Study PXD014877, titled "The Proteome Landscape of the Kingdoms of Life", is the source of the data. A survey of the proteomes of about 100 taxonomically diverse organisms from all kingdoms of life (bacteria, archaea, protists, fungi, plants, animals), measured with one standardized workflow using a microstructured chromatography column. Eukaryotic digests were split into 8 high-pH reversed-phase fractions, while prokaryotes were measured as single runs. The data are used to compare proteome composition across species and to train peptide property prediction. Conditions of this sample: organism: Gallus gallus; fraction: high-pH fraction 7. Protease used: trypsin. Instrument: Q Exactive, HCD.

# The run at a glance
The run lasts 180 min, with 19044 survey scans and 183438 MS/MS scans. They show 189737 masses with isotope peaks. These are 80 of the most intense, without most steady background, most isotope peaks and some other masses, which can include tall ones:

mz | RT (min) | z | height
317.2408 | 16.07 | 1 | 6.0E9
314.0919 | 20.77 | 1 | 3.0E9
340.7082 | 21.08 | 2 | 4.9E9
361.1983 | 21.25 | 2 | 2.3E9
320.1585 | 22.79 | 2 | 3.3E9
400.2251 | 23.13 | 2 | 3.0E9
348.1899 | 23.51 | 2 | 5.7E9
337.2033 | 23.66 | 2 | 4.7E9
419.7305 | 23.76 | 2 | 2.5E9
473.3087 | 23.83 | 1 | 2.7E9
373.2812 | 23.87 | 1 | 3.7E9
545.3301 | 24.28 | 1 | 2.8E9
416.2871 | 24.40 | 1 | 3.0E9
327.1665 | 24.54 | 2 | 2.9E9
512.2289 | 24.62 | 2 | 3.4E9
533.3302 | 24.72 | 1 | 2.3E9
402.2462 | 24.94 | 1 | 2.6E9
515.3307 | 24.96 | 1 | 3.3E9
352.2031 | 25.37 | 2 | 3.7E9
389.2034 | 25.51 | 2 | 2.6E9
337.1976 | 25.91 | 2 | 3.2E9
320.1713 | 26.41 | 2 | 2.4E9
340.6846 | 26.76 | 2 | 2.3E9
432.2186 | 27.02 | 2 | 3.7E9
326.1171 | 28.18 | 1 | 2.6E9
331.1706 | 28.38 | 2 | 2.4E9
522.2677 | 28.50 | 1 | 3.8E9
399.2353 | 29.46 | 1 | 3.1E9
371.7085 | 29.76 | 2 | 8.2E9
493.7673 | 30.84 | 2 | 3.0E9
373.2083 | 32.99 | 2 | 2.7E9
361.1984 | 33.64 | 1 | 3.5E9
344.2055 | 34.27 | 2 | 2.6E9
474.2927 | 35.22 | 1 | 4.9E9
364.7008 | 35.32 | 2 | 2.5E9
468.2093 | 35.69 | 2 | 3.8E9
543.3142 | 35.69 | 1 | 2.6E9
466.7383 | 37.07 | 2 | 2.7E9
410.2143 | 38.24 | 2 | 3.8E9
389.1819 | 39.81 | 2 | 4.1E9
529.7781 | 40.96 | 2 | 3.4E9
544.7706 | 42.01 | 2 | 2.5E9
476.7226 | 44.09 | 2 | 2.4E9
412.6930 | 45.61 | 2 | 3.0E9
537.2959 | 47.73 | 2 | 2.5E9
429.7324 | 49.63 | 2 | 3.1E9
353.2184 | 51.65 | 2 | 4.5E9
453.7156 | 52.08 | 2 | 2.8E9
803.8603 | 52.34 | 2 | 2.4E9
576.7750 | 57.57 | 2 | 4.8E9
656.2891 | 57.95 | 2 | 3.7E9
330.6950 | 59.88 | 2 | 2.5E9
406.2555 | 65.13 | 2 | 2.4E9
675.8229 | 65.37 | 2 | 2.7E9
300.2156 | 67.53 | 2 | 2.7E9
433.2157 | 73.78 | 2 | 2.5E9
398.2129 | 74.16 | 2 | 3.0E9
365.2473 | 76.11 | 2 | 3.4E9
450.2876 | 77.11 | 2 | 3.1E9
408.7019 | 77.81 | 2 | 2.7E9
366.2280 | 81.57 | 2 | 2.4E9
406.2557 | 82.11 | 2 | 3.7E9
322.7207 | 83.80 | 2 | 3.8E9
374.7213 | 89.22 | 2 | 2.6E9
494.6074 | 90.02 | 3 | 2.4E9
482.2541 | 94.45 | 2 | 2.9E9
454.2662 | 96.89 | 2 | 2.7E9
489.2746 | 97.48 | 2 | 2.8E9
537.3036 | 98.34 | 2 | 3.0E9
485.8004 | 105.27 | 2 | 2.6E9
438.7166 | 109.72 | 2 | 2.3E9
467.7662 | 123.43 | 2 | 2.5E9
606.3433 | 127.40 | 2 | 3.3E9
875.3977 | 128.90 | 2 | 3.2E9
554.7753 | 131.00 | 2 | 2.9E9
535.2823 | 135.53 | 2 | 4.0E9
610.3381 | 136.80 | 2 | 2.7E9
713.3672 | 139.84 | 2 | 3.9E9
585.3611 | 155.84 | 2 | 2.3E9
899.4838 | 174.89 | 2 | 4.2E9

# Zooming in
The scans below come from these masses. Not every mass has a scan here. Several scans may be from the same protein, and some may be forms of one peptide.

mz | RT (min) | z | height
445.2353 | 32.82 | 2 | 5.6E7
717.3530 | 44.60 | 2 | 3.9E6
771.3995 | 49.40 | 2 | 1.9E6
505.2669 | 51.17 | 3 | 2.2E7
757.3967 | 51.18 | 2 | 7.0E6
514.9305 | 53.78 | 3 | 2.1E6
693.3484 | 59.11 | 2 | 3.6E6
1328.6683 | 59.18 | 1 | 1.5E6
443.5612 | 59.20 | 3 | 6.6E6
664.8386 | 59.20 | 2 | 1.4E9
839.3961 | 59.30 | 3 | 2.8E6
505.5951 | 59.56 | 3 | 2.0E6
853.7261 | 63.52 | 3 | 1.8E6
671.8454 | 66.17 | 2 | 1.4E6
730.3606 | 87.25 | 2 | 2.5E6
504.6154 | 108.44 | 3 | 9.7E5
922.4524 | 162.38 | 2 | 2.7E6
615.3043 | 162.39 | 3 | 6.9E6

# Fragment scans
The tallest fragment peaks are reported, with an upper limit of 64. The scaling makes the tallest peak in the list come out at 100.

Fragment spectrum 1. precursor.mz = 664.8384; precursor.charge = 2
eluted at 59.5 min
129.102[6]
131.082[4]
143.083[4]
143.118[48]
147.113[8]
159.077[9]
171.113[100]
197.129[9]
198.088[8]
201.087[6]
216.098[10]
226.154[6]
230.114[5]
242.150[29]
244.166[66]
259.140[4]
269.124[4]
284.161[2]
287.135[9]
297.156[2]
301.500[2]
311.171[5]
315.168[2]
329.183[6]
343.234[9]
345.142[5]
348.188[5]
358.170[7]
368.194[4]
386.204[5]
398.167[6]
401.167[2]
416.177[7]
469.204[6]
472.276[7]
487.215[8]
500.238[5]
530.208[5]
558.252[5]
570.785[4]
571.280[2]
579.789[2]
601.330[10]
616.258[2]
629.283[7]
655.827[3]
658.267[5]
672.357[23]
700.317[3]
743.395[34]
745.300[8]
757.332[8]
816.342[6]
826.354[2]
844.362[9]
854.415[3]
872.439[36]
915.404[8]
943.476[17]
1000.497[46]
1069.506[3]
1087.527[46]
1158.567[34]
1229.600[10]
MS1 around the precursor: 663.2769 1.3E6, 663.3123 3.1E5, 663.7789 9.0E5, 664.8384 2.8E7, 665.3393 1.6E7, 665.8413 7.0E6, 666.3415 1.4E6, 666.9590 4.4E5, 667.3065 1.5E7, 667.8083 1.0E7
Possible peptides:
1. VAASGAEAAEEVPK	99%
Fragment assignments: 147.113 [y(1)+], 244.166 [y(2)+], 343.234 [y(3)+], 472.276 [y(4)+], 672.357 [y(6)+], 743.395 [y(7)+], 872.439 [y(8)+], 943.476 [y(9)+], 1000.497 [y(10)+], 1087.527 [y(11)+], 1158.567 [y(12)+], 579.789 [y(12)++], 1229.600 [y(13)+], 171.113 [b(2)+], 242.150 [b(3)+], 329.183 [b(4)+], 386.204 [b(5)+], 129.102 [y(1)-H2O+], 226.154 [y(2)-H2O+], 570.785 [y(12)-H2O++], 571.280 [y(12)-NH3++], 311.171 [b(4)-H2O+], 368.194 [b(5)-H2O+], 143.118 [a(2)+], 131.082 [int. AS-CO], 143.083 [int. AA], 159.077 [int. AS], 197.129 [int. VP], 198.088 [int. ASG-H2O], 201.087 [int. AE], 216.098 [int. ASG], 230.114 [int. AAS], 287.135 [int. AASG], 345.142 [int. SGAE], 401.167 [int. EAAE]

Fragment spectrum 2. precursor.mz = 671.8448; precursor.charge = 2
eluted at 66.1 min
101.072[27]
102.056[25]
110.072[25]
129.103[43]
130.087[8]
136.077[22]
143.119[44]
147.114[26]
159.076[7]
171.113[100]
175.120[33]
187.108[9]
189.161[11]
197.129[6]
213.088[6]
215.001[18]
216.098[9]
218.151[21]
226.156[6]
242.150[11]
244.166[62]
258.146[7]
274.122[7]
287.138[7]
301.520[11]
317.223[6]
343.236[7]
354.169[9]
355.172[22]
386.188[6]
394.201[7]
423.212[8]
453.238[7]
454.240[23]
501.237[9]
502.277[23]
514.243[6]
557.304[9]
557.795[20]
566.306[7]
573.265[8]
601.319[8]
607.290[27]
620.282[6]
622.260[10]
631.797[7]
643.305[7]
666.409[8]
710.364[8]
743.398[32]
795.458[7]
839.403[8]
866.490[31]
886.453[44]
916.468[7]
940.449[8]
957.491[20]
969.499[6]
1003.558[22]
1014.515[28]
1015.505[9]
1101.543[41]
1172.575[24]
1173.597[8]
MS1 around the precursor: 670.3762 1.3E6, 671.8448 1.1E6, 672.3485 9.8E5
Compared with scan 1, the neutral mass is about 14.01 Da heavier. Recurring here: scan 1's b(2)+, b(3)+, y(1)+, y(2)+, y(3)+ and y(7)+. Shifted by that mass: that scan's y(8)+ to 886.453, y(9)+ to 957.491, y(10)+ to 1014.515, y(11)+ to 1101.543, y(12)+ to 1172.575.
Possible peptides:
1. VAASGAE[+14.0157]AAEEVPK	90%
Fragment assignments: 147.114 [y(1)+], 244.166 [y(2)+], 343.236 [y(3)+], 601.319 [y(5)+], 743.398 [y(7)+], 886.453 [y(8)+], 957.491 [y(9)+], 1014.515 [y(10)+], 1101.543 [y(11)+], 1172.575 [y(12)+], 171.113 [b(2)+], 242.150 [b(3)+], 129.103 [y(1)-H2O+], 130.087 [y(1)-NH3+], 226.156 [y(2)-H2O+], 143.119 [a(2)+], 159.076 [int. AS], 197.129 [int. VP], 216.098 [int. ASG], 287.138 [int. AASG], 102.056 [immonium E]

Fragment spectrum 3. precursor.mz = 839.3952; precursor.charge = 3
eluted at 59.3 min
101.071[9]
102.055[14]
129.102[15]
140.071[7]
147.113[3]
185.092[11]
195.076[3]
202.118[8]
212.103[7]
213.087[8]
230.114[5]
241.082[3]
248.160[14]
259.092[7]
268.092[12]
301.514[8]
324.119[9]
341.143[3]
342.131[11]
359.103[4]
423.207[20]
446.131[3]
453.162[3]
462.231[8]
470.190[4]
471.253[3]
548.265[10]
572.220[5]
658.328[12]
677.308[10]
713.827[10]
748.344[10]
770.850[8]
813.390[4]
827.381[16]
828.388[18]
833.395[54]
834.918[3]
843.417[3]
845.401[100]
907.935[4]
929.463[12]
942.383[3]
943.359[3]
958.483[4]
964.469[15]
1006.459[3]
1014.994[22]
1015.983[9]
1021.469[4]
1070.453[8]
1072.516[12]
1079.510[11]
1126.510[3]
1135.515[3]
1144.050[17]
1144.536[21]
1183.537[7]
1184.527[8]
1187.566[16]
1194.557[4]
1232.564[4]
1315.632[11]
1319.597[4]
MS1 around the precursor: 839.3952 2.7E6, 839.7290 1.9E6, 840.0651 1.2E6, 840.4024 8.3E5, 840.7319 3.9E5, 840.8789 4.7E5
Possible peptides:
1. QTEETNQEQIKDNLPAENGETK	99%
Fragment assignments: 147.113 [y(1)+], 248.160 [y(2)+], 548.265 [y(5)+], 677.308 [y(6)+], 748.344 [y(7)+], 845.401 [y(8)+], 423.207 [y(8)++], 958.483 [y(9)+], 1072.516 [y(10)+], 1187.566 [y(11)+], 1315.632 [y(12)+], 658.328 [y(12)++], 843.417 [y(15)++], 964.469 [y(17)++], 1014.994 [y(18)++], 1079.510 [y(19)++], 1144.050 [y(20)++], 1194.557 [y(21)++], 230.114 [b(2)+], 129.102 [y(1)-H2O+], 827.381 [y(8)-H2O+], 834.918 [y(15)-NH3++], 1135.515 [y(20)-NH3++], 212.103 [b(2)-H2O+], 213.087 [b(2)-NH3+], 341.143 [b(3)-H2O+], 342.131 [b(3)-NH3+], 470.190 [b(4)-H2O+], 572.220 [b(5)-NH3+], 942.383 [b(8)-H2O+], 943.359 [b(8)-NH3+], 1070.453 [b(9)-H2O+], 1183.537 [b(10)-H2O+], 713.827 [b(12)-H2O++], 770.850 [b(13)-H2O++], 1126.510 [b(20)-NH3++], 101.071 [a(1)+], 202.118 [a(2)+], 833.395 [prec-H2O+++], 241.082 [int. EE-H2O], 259.092 [int. EE], 471.253 [int. IKDN], 102.055 [immonium E]

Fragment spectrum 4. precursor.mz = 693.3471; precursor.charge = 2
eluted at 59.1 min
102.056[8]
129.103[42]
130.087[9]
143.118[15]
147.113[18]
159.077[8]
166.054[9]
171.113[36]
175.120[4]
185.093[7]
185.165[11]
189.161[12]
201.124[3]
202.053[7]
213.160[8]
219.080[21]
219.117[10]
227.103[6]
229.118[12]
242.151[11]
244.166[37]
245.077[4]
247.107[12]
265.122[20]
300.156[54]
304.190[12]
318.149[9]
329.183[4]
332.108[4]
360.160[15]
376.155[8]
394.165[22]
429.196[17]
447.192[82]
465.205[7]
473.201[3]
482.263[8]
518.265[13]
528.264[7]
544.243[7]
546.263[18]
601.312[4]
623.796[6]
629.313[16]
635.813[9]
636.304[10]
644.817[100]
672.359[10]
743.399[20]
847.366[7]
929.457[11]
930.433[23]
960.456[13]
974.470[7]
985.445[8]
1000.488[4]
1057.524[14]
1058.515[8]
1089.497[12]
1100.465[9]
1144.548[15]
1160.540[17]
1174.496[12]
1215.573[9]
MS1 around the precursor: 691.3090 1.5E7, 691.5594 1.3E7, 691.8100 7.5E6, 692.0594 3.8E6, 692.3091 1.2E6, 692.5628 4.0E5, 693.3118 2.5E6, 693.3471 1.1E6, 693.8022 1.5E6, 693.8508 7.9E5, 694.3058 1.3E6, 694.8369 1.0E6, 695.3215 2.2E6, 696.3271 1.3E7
Compared with scan 1, the neutral mass is about 57.02 Da heavier. Shared peaks include that scan's b(2)+, b(3)+, b(4)+, y(1)+, y(2)+, y(6)+ and y(7)+. Moved by the same mass: that scan's y(8)+ to 929.457, y(9)+ to 1000.488, y(10)+ to 1057.524, y(11)+ to 1144.548, y(12)+ to 1215.573.
Possible peptides:
1. VAASGAE[+57.0215]AAEEVPK	90%
Fragment assignments: 147.113 [y(1)+], 244.166 [y(2)+], 601.312 [y(5)+], 672.359 [y(6)+], 743.399 [y(7)+], 929.457 [y(8)+], 1000.488 [y(9)+], 1057.524 [y(10)+], 1144.548 [y(11)+], 1215.573 [y(12)+], 171.113 [b(2)+], 242.151 [b(3)+], 329.183 [b(4)+], 129.103 [y(1)-H2O+], 130.087 [y(1)-NH3+], 143.118 [a(2)+], 429.196 [int. AEEV], 102.056 [immonium E]

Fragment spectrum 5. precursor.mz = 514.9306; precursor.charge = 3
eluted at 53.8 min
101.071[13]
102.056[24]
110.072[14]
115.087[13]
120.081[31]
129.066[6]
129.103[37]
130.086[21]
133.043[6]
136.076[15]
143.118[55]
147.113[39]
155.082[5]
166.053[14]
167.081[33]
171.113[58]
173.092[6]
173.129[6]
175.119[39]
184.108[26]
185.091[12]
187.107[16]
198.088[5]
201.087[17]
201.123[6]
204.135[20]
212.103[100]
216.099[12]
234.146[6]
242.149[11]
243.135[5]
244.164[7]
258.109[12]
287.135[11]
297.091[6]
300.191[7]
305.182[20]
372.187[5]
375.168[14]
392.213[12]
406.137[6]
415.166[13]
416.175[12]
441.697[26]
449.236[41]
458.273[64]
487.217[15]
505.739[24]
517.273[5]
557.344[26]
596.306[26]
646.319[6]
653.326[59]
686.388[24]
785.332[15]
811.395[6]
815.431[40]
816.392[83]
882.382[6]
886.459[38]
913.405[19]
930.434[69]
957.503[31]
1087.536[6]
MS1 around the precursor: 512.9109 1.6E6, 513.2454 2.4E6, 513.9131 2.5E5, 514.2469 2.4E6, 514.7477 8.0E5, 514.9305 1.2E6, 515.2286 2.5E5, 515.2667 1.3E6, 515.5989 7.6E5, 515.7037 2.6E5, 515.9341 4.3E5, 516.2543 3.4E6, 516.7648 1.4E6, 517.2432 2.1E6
Relative to scan 1, the neutral mass is about 214.11 Da heavier. The peaks in common include scan 1's b(2)+ and b(3)+. Moved by the same mass: that scan's y(2)+ to 458.273 (y(3)+ here), y(3)+ to 557.344 (y(4)+ here), y(4)+ to 686.388 (y(5)+ here), y(6)+ to 886.459 (y(7)+ here), y(7)+ to 957.503 (y(8)+ here).
Possible peptides:
1. VAASGAEAAEEVPK[+58.0055]R	75%
Fragment assignments: 175.119 [y(1)+], 458.273 [y(3)+], 557.344 [y(4)+], 686.388 [y(5)+], 815.431 [y(6)+], 886.459 [y(7)+], 957.503 [y(8)+], 171.113 [b(2)+], 242.149 [b(3)+], 143.118 [a(2)+], 198.088 [int. ASG-H2O], 216.099 [int. ASG], 258.109 [int. GAE], 287.135 [int. AASG], 102.056 [immonium E]

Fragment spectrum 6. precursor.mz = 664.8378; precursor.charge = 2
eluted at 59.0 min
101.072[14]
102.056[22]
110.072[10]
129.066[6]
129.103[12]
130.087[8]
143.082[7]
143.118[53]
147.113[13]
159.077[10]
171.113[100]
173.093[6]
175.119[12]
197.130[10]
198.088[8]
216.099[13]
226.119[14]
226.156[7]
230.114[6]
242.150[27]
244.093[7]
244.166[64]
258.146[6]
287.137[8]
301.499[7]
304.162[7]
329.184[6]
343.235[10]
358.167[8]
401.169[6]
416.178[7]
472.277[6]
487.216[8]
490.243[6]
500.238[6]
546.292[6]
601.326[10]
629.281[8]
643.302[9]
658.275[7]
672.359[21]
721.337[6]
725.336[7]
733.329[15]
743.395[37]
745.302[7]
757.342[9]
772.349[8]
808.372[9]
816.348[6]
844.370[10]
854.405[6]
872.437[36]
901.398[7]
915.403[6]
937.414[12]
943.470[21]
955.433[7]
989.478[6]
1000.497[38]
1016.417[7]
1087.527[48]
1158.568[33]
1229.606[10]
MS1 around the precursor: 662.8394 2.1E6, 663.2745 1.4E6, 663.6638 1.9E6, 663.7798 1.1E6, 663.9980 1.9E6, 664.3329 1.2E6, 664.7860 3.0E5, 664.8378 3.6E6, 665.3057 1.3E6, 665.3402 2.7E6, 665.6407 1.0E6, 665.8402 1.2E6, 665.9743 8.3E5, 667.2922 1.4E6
The same precursor as scan 1. The peaks in common include scan 1's y(6)+, y(7)+, y(8)+, y(9)+, y(10)+, y(11)+, y(12)+ and y(13)+.
Possible peptides:
1. VAASGAEAAEEVPK	99%
Fragment assignments: 147.113 [y(1)+], 244.166 [y(2)+], 343.235 [y(3)+], 472.277 [y(4)+], 601.326 [y(5)+], 672.359 [y(6)+], 743.395 [y(7)+], 872.437 [y(8)+], 943.470 [y(9)+], 1000.497 [y(10)+], 1087.527 [y(11)+], 1158.568 [y(12)+], 1229.606 [y(13)+], 171.113 [b(2)+], 242.150 [b(3)+], 329.184 [b(4)+], 129.103 [y(1)-H2O+], 130.087 [y(1)-NH3+], 226.156 [y(2)-H2O+], 143.118 [a(2)+], 101.072 [int. GA-CO], 129.066 [int. GA], 143.082 [int. AA], 159.077 [int. AS], 197.130 [int. VP], 198.088 [int. ASG-H2O], 216.099 [int. ASG], 230.114 [int. AAS], 287.137 [int. AASG], 401.169 [int. EAAE], 102.056 [immonium E]

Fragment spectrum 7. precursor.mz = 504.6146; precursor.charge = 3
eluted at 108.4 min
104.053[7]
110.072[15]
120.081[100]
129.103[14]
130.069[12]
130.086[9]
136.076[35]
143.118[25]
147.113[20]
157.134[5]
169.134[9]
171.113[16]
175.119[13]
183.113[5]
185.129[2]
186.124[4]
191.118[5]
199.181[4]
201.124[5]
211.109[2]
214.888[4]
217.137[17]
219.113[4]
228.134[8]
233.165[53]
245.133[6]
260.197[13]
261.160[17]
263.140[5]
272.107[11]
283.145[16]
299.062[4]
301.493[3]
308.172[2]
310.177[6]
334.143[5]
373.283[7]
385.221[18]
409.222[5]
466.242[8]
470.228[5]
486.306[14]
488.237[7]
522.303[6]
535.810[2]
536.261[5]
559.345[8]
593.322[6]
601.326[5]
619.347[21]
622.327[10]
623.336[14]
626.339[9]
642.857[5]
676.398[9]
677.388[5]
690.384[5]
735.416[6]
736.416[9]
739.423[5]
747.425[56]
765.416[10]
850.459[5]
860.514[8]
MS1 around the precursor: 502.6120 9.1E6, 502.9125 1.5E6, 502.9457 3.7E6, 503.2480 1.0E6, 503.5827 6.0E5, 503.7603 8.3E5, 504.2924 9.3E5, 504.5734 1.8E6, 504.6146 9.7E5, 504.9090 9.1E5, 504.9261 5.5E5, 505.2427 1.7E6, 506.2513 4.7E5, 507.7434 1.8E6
Possible peptides:
1. LNVDFALIHK[+57.0215]ER	45%
2. LNVDFALIH[+57.0215]KER	25%
These differ only in where the modification sits.
Fragment assignments, assuming the first: 175.119 [y(1)+], 626.339 [y(4)+], 739.423 [y(5)+], 535.810 [y(8)++], 593.322 [y(9)++], 642.857 [y(10)++], 228.134 [b(2)+], 211.109 [b(2)-NH3+], 310.177 [b(3)-NH3+], 334.143 [int. DFA], 110.072 [immonium H], 120.081 [immonium F]

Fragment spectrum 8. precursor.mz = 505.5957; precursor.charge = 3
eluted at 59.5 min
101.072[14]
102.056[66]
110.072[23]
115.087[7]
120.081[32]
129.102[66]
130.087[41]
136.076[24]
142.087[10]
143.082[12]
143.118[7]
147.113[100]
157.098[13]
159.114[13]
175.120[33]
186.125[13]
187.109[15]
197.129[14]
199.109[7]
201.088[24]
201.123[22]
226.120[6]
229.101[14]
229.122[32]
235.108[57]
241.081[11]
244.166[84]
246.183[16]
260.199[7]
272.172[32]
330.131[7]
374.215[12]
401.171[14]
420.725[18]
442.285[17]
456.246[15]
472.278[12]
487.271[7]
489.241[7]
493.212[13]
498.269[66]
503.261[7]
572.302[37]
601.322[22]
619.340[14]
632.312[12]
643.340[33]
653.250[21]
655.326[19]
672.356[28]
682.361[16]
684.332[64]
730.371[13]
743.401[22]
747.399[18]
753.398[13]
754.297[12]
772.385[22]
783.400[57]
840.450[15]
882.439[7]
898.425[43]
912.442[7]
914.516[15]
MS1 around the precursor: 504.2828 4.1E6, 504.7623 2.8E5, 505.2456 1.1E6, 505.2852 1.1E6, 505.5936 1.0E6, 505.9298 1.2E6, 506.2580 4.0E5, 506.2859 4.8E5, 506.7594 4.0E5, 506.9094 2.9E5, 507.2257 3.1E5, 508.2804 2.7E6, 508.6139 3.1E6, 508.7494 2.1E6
Relative to scan 4, this peptide measures about 129.09 Da heavier. The peaks in common include scan 4's y(1)+, y(2)+, y(5)+, y(6)+ and y(7)+.
Possible peptides:
1. K[+58.0055]VAASGAEAAEEVPK	75%
Fragment assignments: 147.113 [y(1)+], 244.166 [y(2)+], 472.278 [y(4)+], 601.322 [y(5)+], 672.356 [y(6)+], 743.401 [y(7)+], 572.302 [b(6)+], 643.340 [b(7)+], 772.385 [b(8)+], 129.102 [y(1)-H2O+], 130.087 [y(1)-NH3+], 655.326 [y(6)-NH3+], 159.114 [a(1)+], 330.131 [int. AEE], 102.056 [immonium E]

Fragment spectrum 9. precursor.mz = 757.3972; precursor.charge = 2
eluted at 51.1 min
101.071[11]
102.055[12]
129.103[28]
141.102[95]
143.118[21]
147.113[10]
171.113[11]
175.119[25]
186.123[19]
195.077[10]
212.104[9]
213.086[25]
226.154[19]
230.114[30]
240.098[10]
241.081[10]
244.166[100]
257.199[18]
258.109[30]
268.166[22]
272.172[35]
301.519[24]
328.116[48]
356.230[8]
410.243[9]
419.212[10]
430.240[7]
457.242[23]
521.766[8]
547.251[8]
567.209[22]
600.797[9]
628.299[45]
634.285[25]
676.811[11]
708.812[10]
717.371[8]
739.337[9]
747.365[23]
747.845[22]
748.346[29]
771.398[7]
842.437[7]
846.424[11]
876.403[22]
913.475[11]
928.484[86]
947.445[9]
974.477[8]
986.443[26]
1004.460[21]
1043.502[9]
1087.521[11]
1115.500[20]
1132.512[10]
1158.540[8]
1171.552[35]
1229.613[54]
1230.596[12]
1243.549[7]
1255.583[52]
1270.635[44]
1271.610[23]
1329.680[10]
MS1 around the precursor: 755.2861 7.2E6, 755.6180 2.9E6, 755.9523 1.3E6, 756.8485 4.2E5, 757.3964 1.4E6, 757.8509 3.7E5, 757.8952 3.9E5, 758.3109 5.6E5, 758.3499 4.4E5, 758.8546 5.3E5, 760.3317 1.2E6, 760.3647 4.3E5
Against scan 1, the neutral mass is about 185.12 Da heavier. The peaks in common include that scan's y(1)+, y(2)+, y(11)+ and y(13)+. Shifted by that mass: that scan's b(2)+ to 356.230 (b(3)+ here).
Possible peptides:
1. K[+57.0215]VAASGAEAAEEVPK	90%
Fragment assignments: 147.113 [y(1)+], 244.166 [y(2)+], 1087.521 [y(11)+], 1229.613 [y(13)+], 356.230 [b(3)+], 771.398 [b(8)+], 842.437 [b(9)+], 913.475 [b(10)+], 457.242 [b(10)++], 521.766 [b(11)++], 1171.552 [b(12)+], 1270.635 [b(13)+], 129.103 [y(1)-H2O+], 226.154 [y(2)-H2O+], 268.166 [b(2)-NH3+], 410.243 [b(4)-NH3+], 257.199 [a(2)+], 212.104 [int. AAS-H2O], 230.114 [int. AAS], 240.098 [int. GAE-H2O], 258.109 [int. GAE], 102.055 [immonium E]

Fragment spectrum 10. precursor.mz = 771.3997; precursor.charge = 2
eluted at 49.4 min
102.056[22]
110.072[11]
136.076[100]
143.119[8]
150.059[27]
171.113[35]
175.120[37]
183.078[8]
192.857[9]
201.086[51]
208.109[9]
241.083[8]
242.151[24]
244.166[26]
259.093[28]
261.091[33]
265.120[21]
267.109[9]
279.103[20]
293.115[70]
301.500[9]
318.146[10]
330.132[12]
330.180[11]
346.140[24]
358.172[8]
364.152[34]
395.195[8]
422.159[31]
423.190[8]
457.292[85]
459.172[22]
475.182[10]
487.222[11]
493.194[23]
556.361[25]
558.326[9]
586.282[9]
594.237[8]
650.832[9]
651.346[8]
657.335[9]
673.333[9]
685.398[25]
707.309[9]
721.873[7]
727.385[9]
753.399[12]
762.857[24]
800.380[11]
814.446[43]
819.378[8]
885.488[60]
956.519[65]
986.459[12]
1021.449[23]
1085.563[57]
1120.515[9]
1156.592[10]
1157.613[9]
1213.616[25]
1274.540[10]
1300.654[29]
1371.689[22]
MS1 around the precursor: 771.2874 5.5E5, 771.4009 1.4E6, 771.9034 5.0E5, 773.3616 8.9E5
Compared with scan 4, this peptide measures about 156.11 Da heavier. The peaks in common include scan 4's b(2)+ and b(3)+. Shifted by that mass: that scan's y(8)+ to 1085.563 (y(9)+ here), y(9)+ to 1156.592 (y(10)+ here), y(10)+ to 1213.616 (y(11)+ here), y(11)+ to 1300.654 (y(12)+ here), y(12)+ to 1371.689 (y(13)+ here).
Possible peptides:
1. VAASGAEAAEEVPK[+57.0215]R	75%
Fragment assignments: 175.120 [y(1)+], 457.292 [y(3)+], 556.361 [y(4)+], 685.398 [y(5)+], 814.446 [y(6)+], 885.488 [y(7)+], 956.519 [y(8)+], 1085.563 [y(9)+], 1156.592 [y(10)+], 1213.616 [y(11)+], 1300.654 [y(12)+], 650.832 [y(12)++], 1371.689 [y(13)+], 721.873 [y(14)++], 171.113 [b(2)+], 242.151 [b(3)+], 586.282 [b(7)+], 986.459 [b(11)+], 143.119 [a(2)+], 183.078 [int. AE-H2O], 201.086 [int. AE], 241.083 [int. EE-H2O], 259.093 [int. EE], 330.132 [int. AEE], 102.056 [immonium E]

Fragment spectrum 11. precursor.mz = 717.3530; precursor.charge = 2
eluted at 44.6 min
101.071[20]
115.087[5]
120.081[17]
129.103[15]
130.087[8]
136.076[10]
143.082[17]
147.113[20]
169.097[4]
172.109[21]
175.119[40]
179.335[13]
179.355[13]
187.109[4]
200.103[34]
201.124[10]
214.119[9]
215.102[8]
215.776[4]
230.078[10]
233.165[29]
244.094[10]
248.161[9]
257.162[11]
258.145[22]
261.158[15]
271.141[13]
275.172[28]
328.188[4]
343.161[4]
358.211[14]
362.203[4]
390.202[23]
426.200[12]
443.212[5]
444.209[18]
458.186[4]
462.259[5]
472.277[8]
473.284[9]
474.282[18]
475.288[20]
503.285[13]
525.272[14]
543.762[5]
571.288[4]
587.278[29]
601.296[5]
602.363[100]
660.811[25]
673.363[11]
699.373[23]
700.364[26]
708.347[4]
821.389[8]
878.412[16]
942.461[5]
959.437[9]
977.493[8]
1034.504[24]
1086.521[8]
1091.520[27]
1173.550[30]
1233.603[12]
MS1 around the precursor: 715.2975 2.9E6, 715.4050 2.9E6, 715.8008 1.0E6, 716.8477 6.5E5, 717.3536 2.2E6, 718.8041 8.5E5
Possible peptides:
1. IFSGSSHQDLSQK	50%
2. LFSGSSHQDLSQK	50%
Mass alone cannot separate the I and L versions.
Fragment assignments, assuming the first: 147.113 [y(1)+], 275.172 [y(2)+], 362.203 [y(3)+], 475.288 [y(4)+], 942.461 [y(8)+], 1086.521 [y(10)+], 543.762 [y(10)++], 1173.550 [y(11)+], 587.278 [y(11)++], 660.811 [y(12)++], 261.158 [b(2)+], 959.437 [b(9)+], 129.103 [y(1)-H2O+], 130.087 [y(1)-NH3+], 257.162 [y(2)-H2O+], 258.145 [y(2)-NH3+], 700.364 [y(6)-H2O+], 233.165 [a(2)+], 708.347 [prec-H2O++], 444.209 [int. QDLS], 101.071 [immonium Q], 120.081 [immonium F]

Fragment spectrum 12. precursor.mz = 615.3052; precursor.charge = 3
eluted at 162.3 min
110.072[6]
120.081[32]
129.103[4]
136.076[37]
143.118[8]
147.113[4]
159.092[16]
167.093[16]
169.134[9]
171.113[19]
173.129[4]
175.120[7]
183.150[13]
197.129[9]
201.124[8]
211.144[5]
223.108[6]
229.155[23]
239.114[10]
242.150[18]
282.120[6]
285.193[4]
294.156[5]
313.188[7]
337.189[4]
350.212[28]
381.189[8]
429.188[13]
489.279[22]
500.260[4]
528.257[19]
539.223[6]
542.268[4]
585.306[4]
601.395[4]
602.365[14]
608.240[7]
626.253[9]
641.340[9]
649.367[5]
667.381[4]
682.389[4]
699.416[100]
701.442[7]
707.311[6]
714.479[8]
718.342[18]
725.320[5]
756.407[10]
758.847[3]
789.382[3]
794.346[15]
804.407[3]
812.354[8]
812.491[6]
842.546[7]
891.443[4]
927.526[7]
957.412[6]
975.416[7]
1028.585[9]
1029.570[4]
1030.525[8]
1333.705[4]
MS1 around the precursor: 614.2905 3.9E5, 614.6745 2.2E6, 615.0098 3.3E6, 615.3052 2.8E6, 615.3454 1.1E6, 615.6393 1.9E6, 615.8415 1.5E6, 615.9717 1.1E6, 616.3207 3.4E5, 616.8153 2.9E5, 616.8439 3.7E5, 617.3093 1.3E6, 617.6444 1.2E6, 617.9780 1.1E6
Possible peptides:
1. THNGESVSYLFSH[+57.0215]VPL	65%
2. THNGESVSYLFSH[+57.0215]VPI	5%
Mass alone cannot separate the I and L versions.
Fragment assignments, assuming the first: 229.155 [y(2)+], 756.407 [y(6)+], 239.114 [b(2)+], 539.223 [b(5)+], 626.253 [b(6)+], 725.320 [b(7)+], 812.354 [b(8)+], 975.416 [b(9)+], 758.847 [b(13)++], 211.144 [y(2)-H2O+], 608.240 [b(6)-H2O+], 707.311 [b(7)-H2O+], 794.346 [b(8)-H2O+], 957.412 [b(9)-H2O+], 381.189 [int. SH[+57.0215]V], 429.188 [int. FSH[+57.0215]], 528.257 [int. FSH[+57.0215]V], 110.072 [immonium H], 120.081 [immonium F], 136.076 [immonium Y]

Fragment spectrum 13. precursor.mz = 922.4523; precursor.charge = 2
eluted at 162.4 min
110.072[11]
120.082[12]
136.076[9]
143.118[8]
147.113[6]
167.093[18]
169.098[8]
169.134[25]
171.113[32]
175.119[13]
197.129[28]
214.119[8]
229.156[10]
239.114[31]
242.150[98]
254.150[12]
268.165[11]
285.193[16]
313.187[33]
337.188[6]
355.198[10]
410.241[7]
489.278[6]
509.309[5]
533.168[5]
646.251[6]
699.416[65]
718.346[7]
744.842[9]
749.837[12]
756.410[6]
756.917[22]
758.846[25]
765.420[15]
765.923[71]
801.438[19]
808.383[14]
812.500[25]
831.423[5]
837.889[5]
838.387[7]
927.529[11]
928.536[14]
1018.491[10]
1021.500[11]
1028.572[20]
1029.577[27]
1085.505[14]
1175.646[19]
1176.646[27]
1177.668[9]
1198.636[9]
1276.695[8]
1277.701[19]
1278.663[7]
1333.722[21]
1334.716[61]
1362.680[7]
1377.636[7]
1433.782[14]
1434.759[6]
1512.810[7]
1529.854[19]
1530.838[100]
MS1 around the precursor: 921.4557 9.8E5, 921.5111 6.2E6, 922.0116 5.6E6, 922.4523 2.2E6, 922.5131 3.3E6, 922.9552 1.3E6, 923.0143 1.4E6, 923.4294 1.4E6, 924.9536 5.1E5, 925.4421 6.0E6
Possible peptides: no confident match

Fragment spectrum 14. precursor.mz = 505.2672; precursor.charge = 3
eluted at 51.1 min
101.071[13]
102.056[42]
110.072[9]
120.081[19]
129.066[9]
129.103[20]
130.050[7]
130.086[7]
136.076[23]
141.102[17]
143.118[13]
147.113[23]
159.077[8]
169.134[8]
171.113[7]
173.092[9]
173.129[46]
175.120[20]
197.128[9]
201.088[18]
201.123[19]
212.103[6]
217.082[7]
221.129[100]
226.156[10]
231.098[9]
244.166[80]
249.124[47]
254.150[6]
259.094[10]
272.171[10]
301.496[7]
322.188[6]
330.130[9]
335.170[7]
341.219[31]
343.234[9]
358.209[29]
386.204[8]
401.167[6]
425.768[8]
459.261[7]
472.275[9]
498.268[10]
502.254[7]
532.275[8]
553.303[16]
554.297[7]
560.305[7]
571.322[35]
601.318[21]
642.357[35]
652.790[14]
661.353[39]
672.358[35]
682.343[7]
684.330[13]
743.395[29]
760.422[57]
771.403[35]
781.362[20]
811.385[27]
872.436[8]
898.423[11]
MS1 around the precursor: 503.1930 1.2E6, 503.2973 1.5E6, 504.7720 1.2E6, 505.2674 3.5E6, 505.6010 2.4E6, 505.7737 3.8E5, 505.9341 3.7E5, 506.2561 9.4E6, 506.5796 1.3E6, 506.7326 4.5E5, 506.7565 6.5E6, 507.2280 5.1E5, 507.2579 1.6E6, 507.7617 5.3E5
Same neutral mass as scan 9, at another charge and at about the same time. The peaks in common include scan 9's b(8)+, y(1)+ and y(2)+.
Possible peptides:
1. K[+57.0215]VAASGAEAAEEVPK	60%
2. [+57.0215]-KVAASGAEAAEEVPK	10%
These differ only in where the modification sits.
Fragment assignments, assuming the first: 147.113 [y(1)+], 244.166 [y(2)+], 343.234 [y(3)+], 472.275 [y(4)+], 601.318 [y(5)+], 672.358 [y(6)+], 743.395 [y(7)+], 872.436 [y(8)+], 571.322 [b(6)+], 642.357 [b(7)+], 771.403 [b(8)+], 386.204 [b(8)++], 129.103 [y(1)-H2O+], 130.086 [y(1)-NH3+], 226.156 [y(2)-H2O+], 554.297 [b(6)-NH3+], 330.130 [int. AEE], 401.167 [int. EAAE], 102.056 [immonium E]

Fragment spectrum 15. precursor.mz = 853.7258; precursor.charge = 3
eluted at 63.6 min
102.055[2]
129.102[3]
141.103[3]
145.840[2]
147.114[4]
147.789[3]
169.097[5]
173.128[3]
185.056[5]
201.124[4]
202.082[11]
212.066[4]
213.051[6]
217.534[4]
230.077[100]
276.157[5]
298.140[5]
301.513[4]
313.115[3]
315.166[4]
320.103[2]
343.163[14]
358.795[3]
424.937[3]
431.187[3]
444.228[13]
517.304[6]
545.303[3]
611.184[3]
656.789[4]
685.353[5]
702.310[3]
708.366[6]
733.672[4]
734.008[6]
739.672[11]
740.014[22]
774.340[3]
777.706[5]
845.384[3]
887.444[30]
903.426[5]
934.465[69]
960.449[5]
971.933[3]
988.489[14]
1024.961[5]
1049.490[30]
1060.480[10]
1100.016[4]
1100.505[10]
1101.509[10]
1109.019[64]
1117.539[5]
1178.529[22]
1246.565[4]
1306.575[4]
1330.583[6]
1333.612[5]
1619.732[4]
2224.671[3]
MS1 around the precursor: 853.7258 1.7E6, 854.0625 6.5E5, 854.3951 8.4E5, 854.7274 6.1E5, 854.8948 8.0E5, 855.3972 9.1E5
Possible peptides:
1. DNLPAENGETK[+57.0215]SEETPASDAAVEK	65%
2. DNLPAENGE[+57.0215]TKSEETPASDAAVEK	5%
These differ only in where the modification sits.
Fragment assignments, assuming the first: 147.114 [y(1)+], 276.157 [y(2)+], 517.304 [y(5)+], 887.444 [y(9)+], 444.228 [y(9)++], 988.489 [y(10)+], 1117.539 [y(11)+], 1246.565 [y(12)+], 1333.612 [y(13)+], 903.426 [y(17)++], 960.449 [y(18)++], 1024.961 [y(19)++], 1060.480 [y(20)++], 1109.019 [y(21)++], 230.077 [b(2)+], 343.163 [b(3)+], 129.102 [y(1)-H2O+], 1100.505 [y(11)-NH3+], 1100.016 [y(21)-H2O++], 212.066 [b(2)-H2O+], 213.051 [b(2)-NH3+], 202.082 [a(2)+], 315.166 [a(3)+], 141.103 [int. PA-CO], 169.097 [int. PA], 298.140 [int. PAE], 102.055 [immonium E], 1101.509 [y(11)-NH3+ isotope]

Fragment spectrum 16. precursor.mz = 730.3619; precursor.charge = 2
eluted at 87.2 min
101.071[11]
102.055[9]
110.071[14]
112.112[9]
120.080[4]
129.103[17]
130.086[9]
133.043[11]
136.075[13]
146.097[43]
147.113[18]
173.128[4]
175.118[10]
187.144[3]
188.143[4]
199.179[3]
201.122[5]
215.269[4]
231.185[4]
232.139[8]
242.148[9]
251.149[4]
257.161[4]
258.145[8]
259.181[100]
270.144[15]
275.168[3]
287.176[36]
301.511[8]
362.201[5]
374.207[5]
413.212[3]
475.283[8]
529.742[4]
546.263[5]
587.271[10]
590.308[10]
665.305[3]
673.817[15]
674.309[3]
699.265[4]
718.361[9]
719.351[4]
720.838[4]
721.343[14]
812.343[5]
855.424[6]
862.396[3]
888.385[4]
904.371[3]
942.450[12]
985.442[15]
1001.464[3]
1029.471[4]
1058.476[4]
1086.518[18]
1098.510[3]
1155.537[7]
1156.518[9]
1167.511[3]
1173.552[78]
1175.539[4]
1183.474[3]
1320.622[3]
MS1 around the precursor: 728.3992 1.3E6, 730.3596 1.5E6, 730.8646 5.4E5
Possible peptides:
1. [+26.0157]-IFSGSSHQDLSQK	25%
2. [+26.0157]-LFSGSSHQDLSQK	10%
Mass alone cannot separate the I and L versions.
Fragment assignments, assuming the first: 147.113 [y(1)+], 275.168 [y(2)+], 362.201 [y(3)+], 475.283 [y(4)+], 590.308 [y(5)+], 718.361 [y(6)+], 855.424 [y(7)+], 942.450 [y(8)+], 1029.471 [y(9)+], 1086.518 [y(10)+], 1173.552 [y(11)+], 587.271 [y(11)++], 1320.622 [y(12)+], 287.176 [b(2)+], 374.207 [b(3)+], 985.442 [b(9)+], 1098.510 [b(10)+], 129.103 [y(1)-H2O+], 130.086 [y(1)-NH3+], 257.161 [y(2)-H2O+], 258.145 [y(2)-NH3+], 1155.537 [y(11)-H2O+], 1156.518 [y(11)-NH3+], 413.212 [b(4)-H2O+], 1167.511 [b(11)-H2O+], 112.112 [a(1)+], 259.181 [a(2)+], 721.343 [prec-H2O++], 173.128 [int. LS-CO], 201.122 [int. LS], 101.071 [immonium Q], 110.071 [immonium H], 120.080 [immonium F]

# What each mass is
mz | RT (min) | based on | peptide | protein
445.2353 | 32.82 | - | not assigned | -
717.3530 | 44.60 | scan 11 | IFSGSSHQDLSQK (I or L uncertain) | PRPS1 (or a close relative)
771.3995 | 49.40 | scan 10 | VAASGAEAAEEVPK[+57.0215]R (uncertain) | HMGN1, if the peptide is right
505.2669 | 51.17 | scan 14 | K[+57.0215]VAASGAEAAEEVPK (uncertain) | HMGN1, if the peptide is right
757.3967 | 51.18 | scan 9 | K[+57.0215]VAASGAEAAEEVPK | HMGN1
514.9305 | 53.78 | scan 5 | VAASGAEAAEEVPK[+58.0055]R (uncertain) | HMGN1, if the peptide is right
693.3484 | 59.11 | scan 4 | VAASGAE[+57.0215]AAEEVPK | HMGN1
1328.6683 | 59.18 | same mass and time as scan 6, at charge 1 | VAASGAEAAEEVPK | HMGN1
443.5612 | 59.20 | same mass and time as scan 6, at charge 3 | VAASGAEAAEEVPK | HMGN1
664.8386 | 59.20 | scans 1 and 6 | VAASGAEAAEEVPK | HMGN1
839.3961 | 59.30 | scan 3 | QTEETNQEQIKDNLPAENGETK | HMGN1
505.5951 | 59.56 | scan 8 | K[+58.0055]VAASGAEAAEEVPK (uncertain) | HMGN1, if the peptide is right
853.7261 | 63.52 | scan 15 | DNLPAENGETK[+57.0215]SEETPASDAAVEK (uncertain) | HMGN1, if the peptide is right
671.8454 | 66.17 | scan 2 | VAASGAE[+14.0157]AAEEVPK | HMGN1
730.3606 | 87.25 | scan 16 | [+26.0157]-IFSGSSHQDLSQK (only a guess) | PRPS1 (or a close relative), if the peptide is right
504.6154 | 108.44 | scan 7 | LNVDFALIHK[+57.0215]ER (only a guess) | PRPS1 (or a close relative), if the peptide is right
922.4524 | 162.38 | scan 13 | not assigned | -
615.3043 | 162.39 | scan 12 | THNGESVSYLFSH[+57.0215]VPL (uncertain) | PRPS1 (or a close relative), if the peptide is right

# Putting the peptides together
- Scans 1, 2, 3, 4, 6 and 9: 3 peptides of High mobility group nucleosome binding domain 1 (HMGN1, A0A8V0YDY2). These scans cover residues 102-116 and 144-165 of its 184 residues. Scans 5, 8, 10, 14 and 15 may belong here too.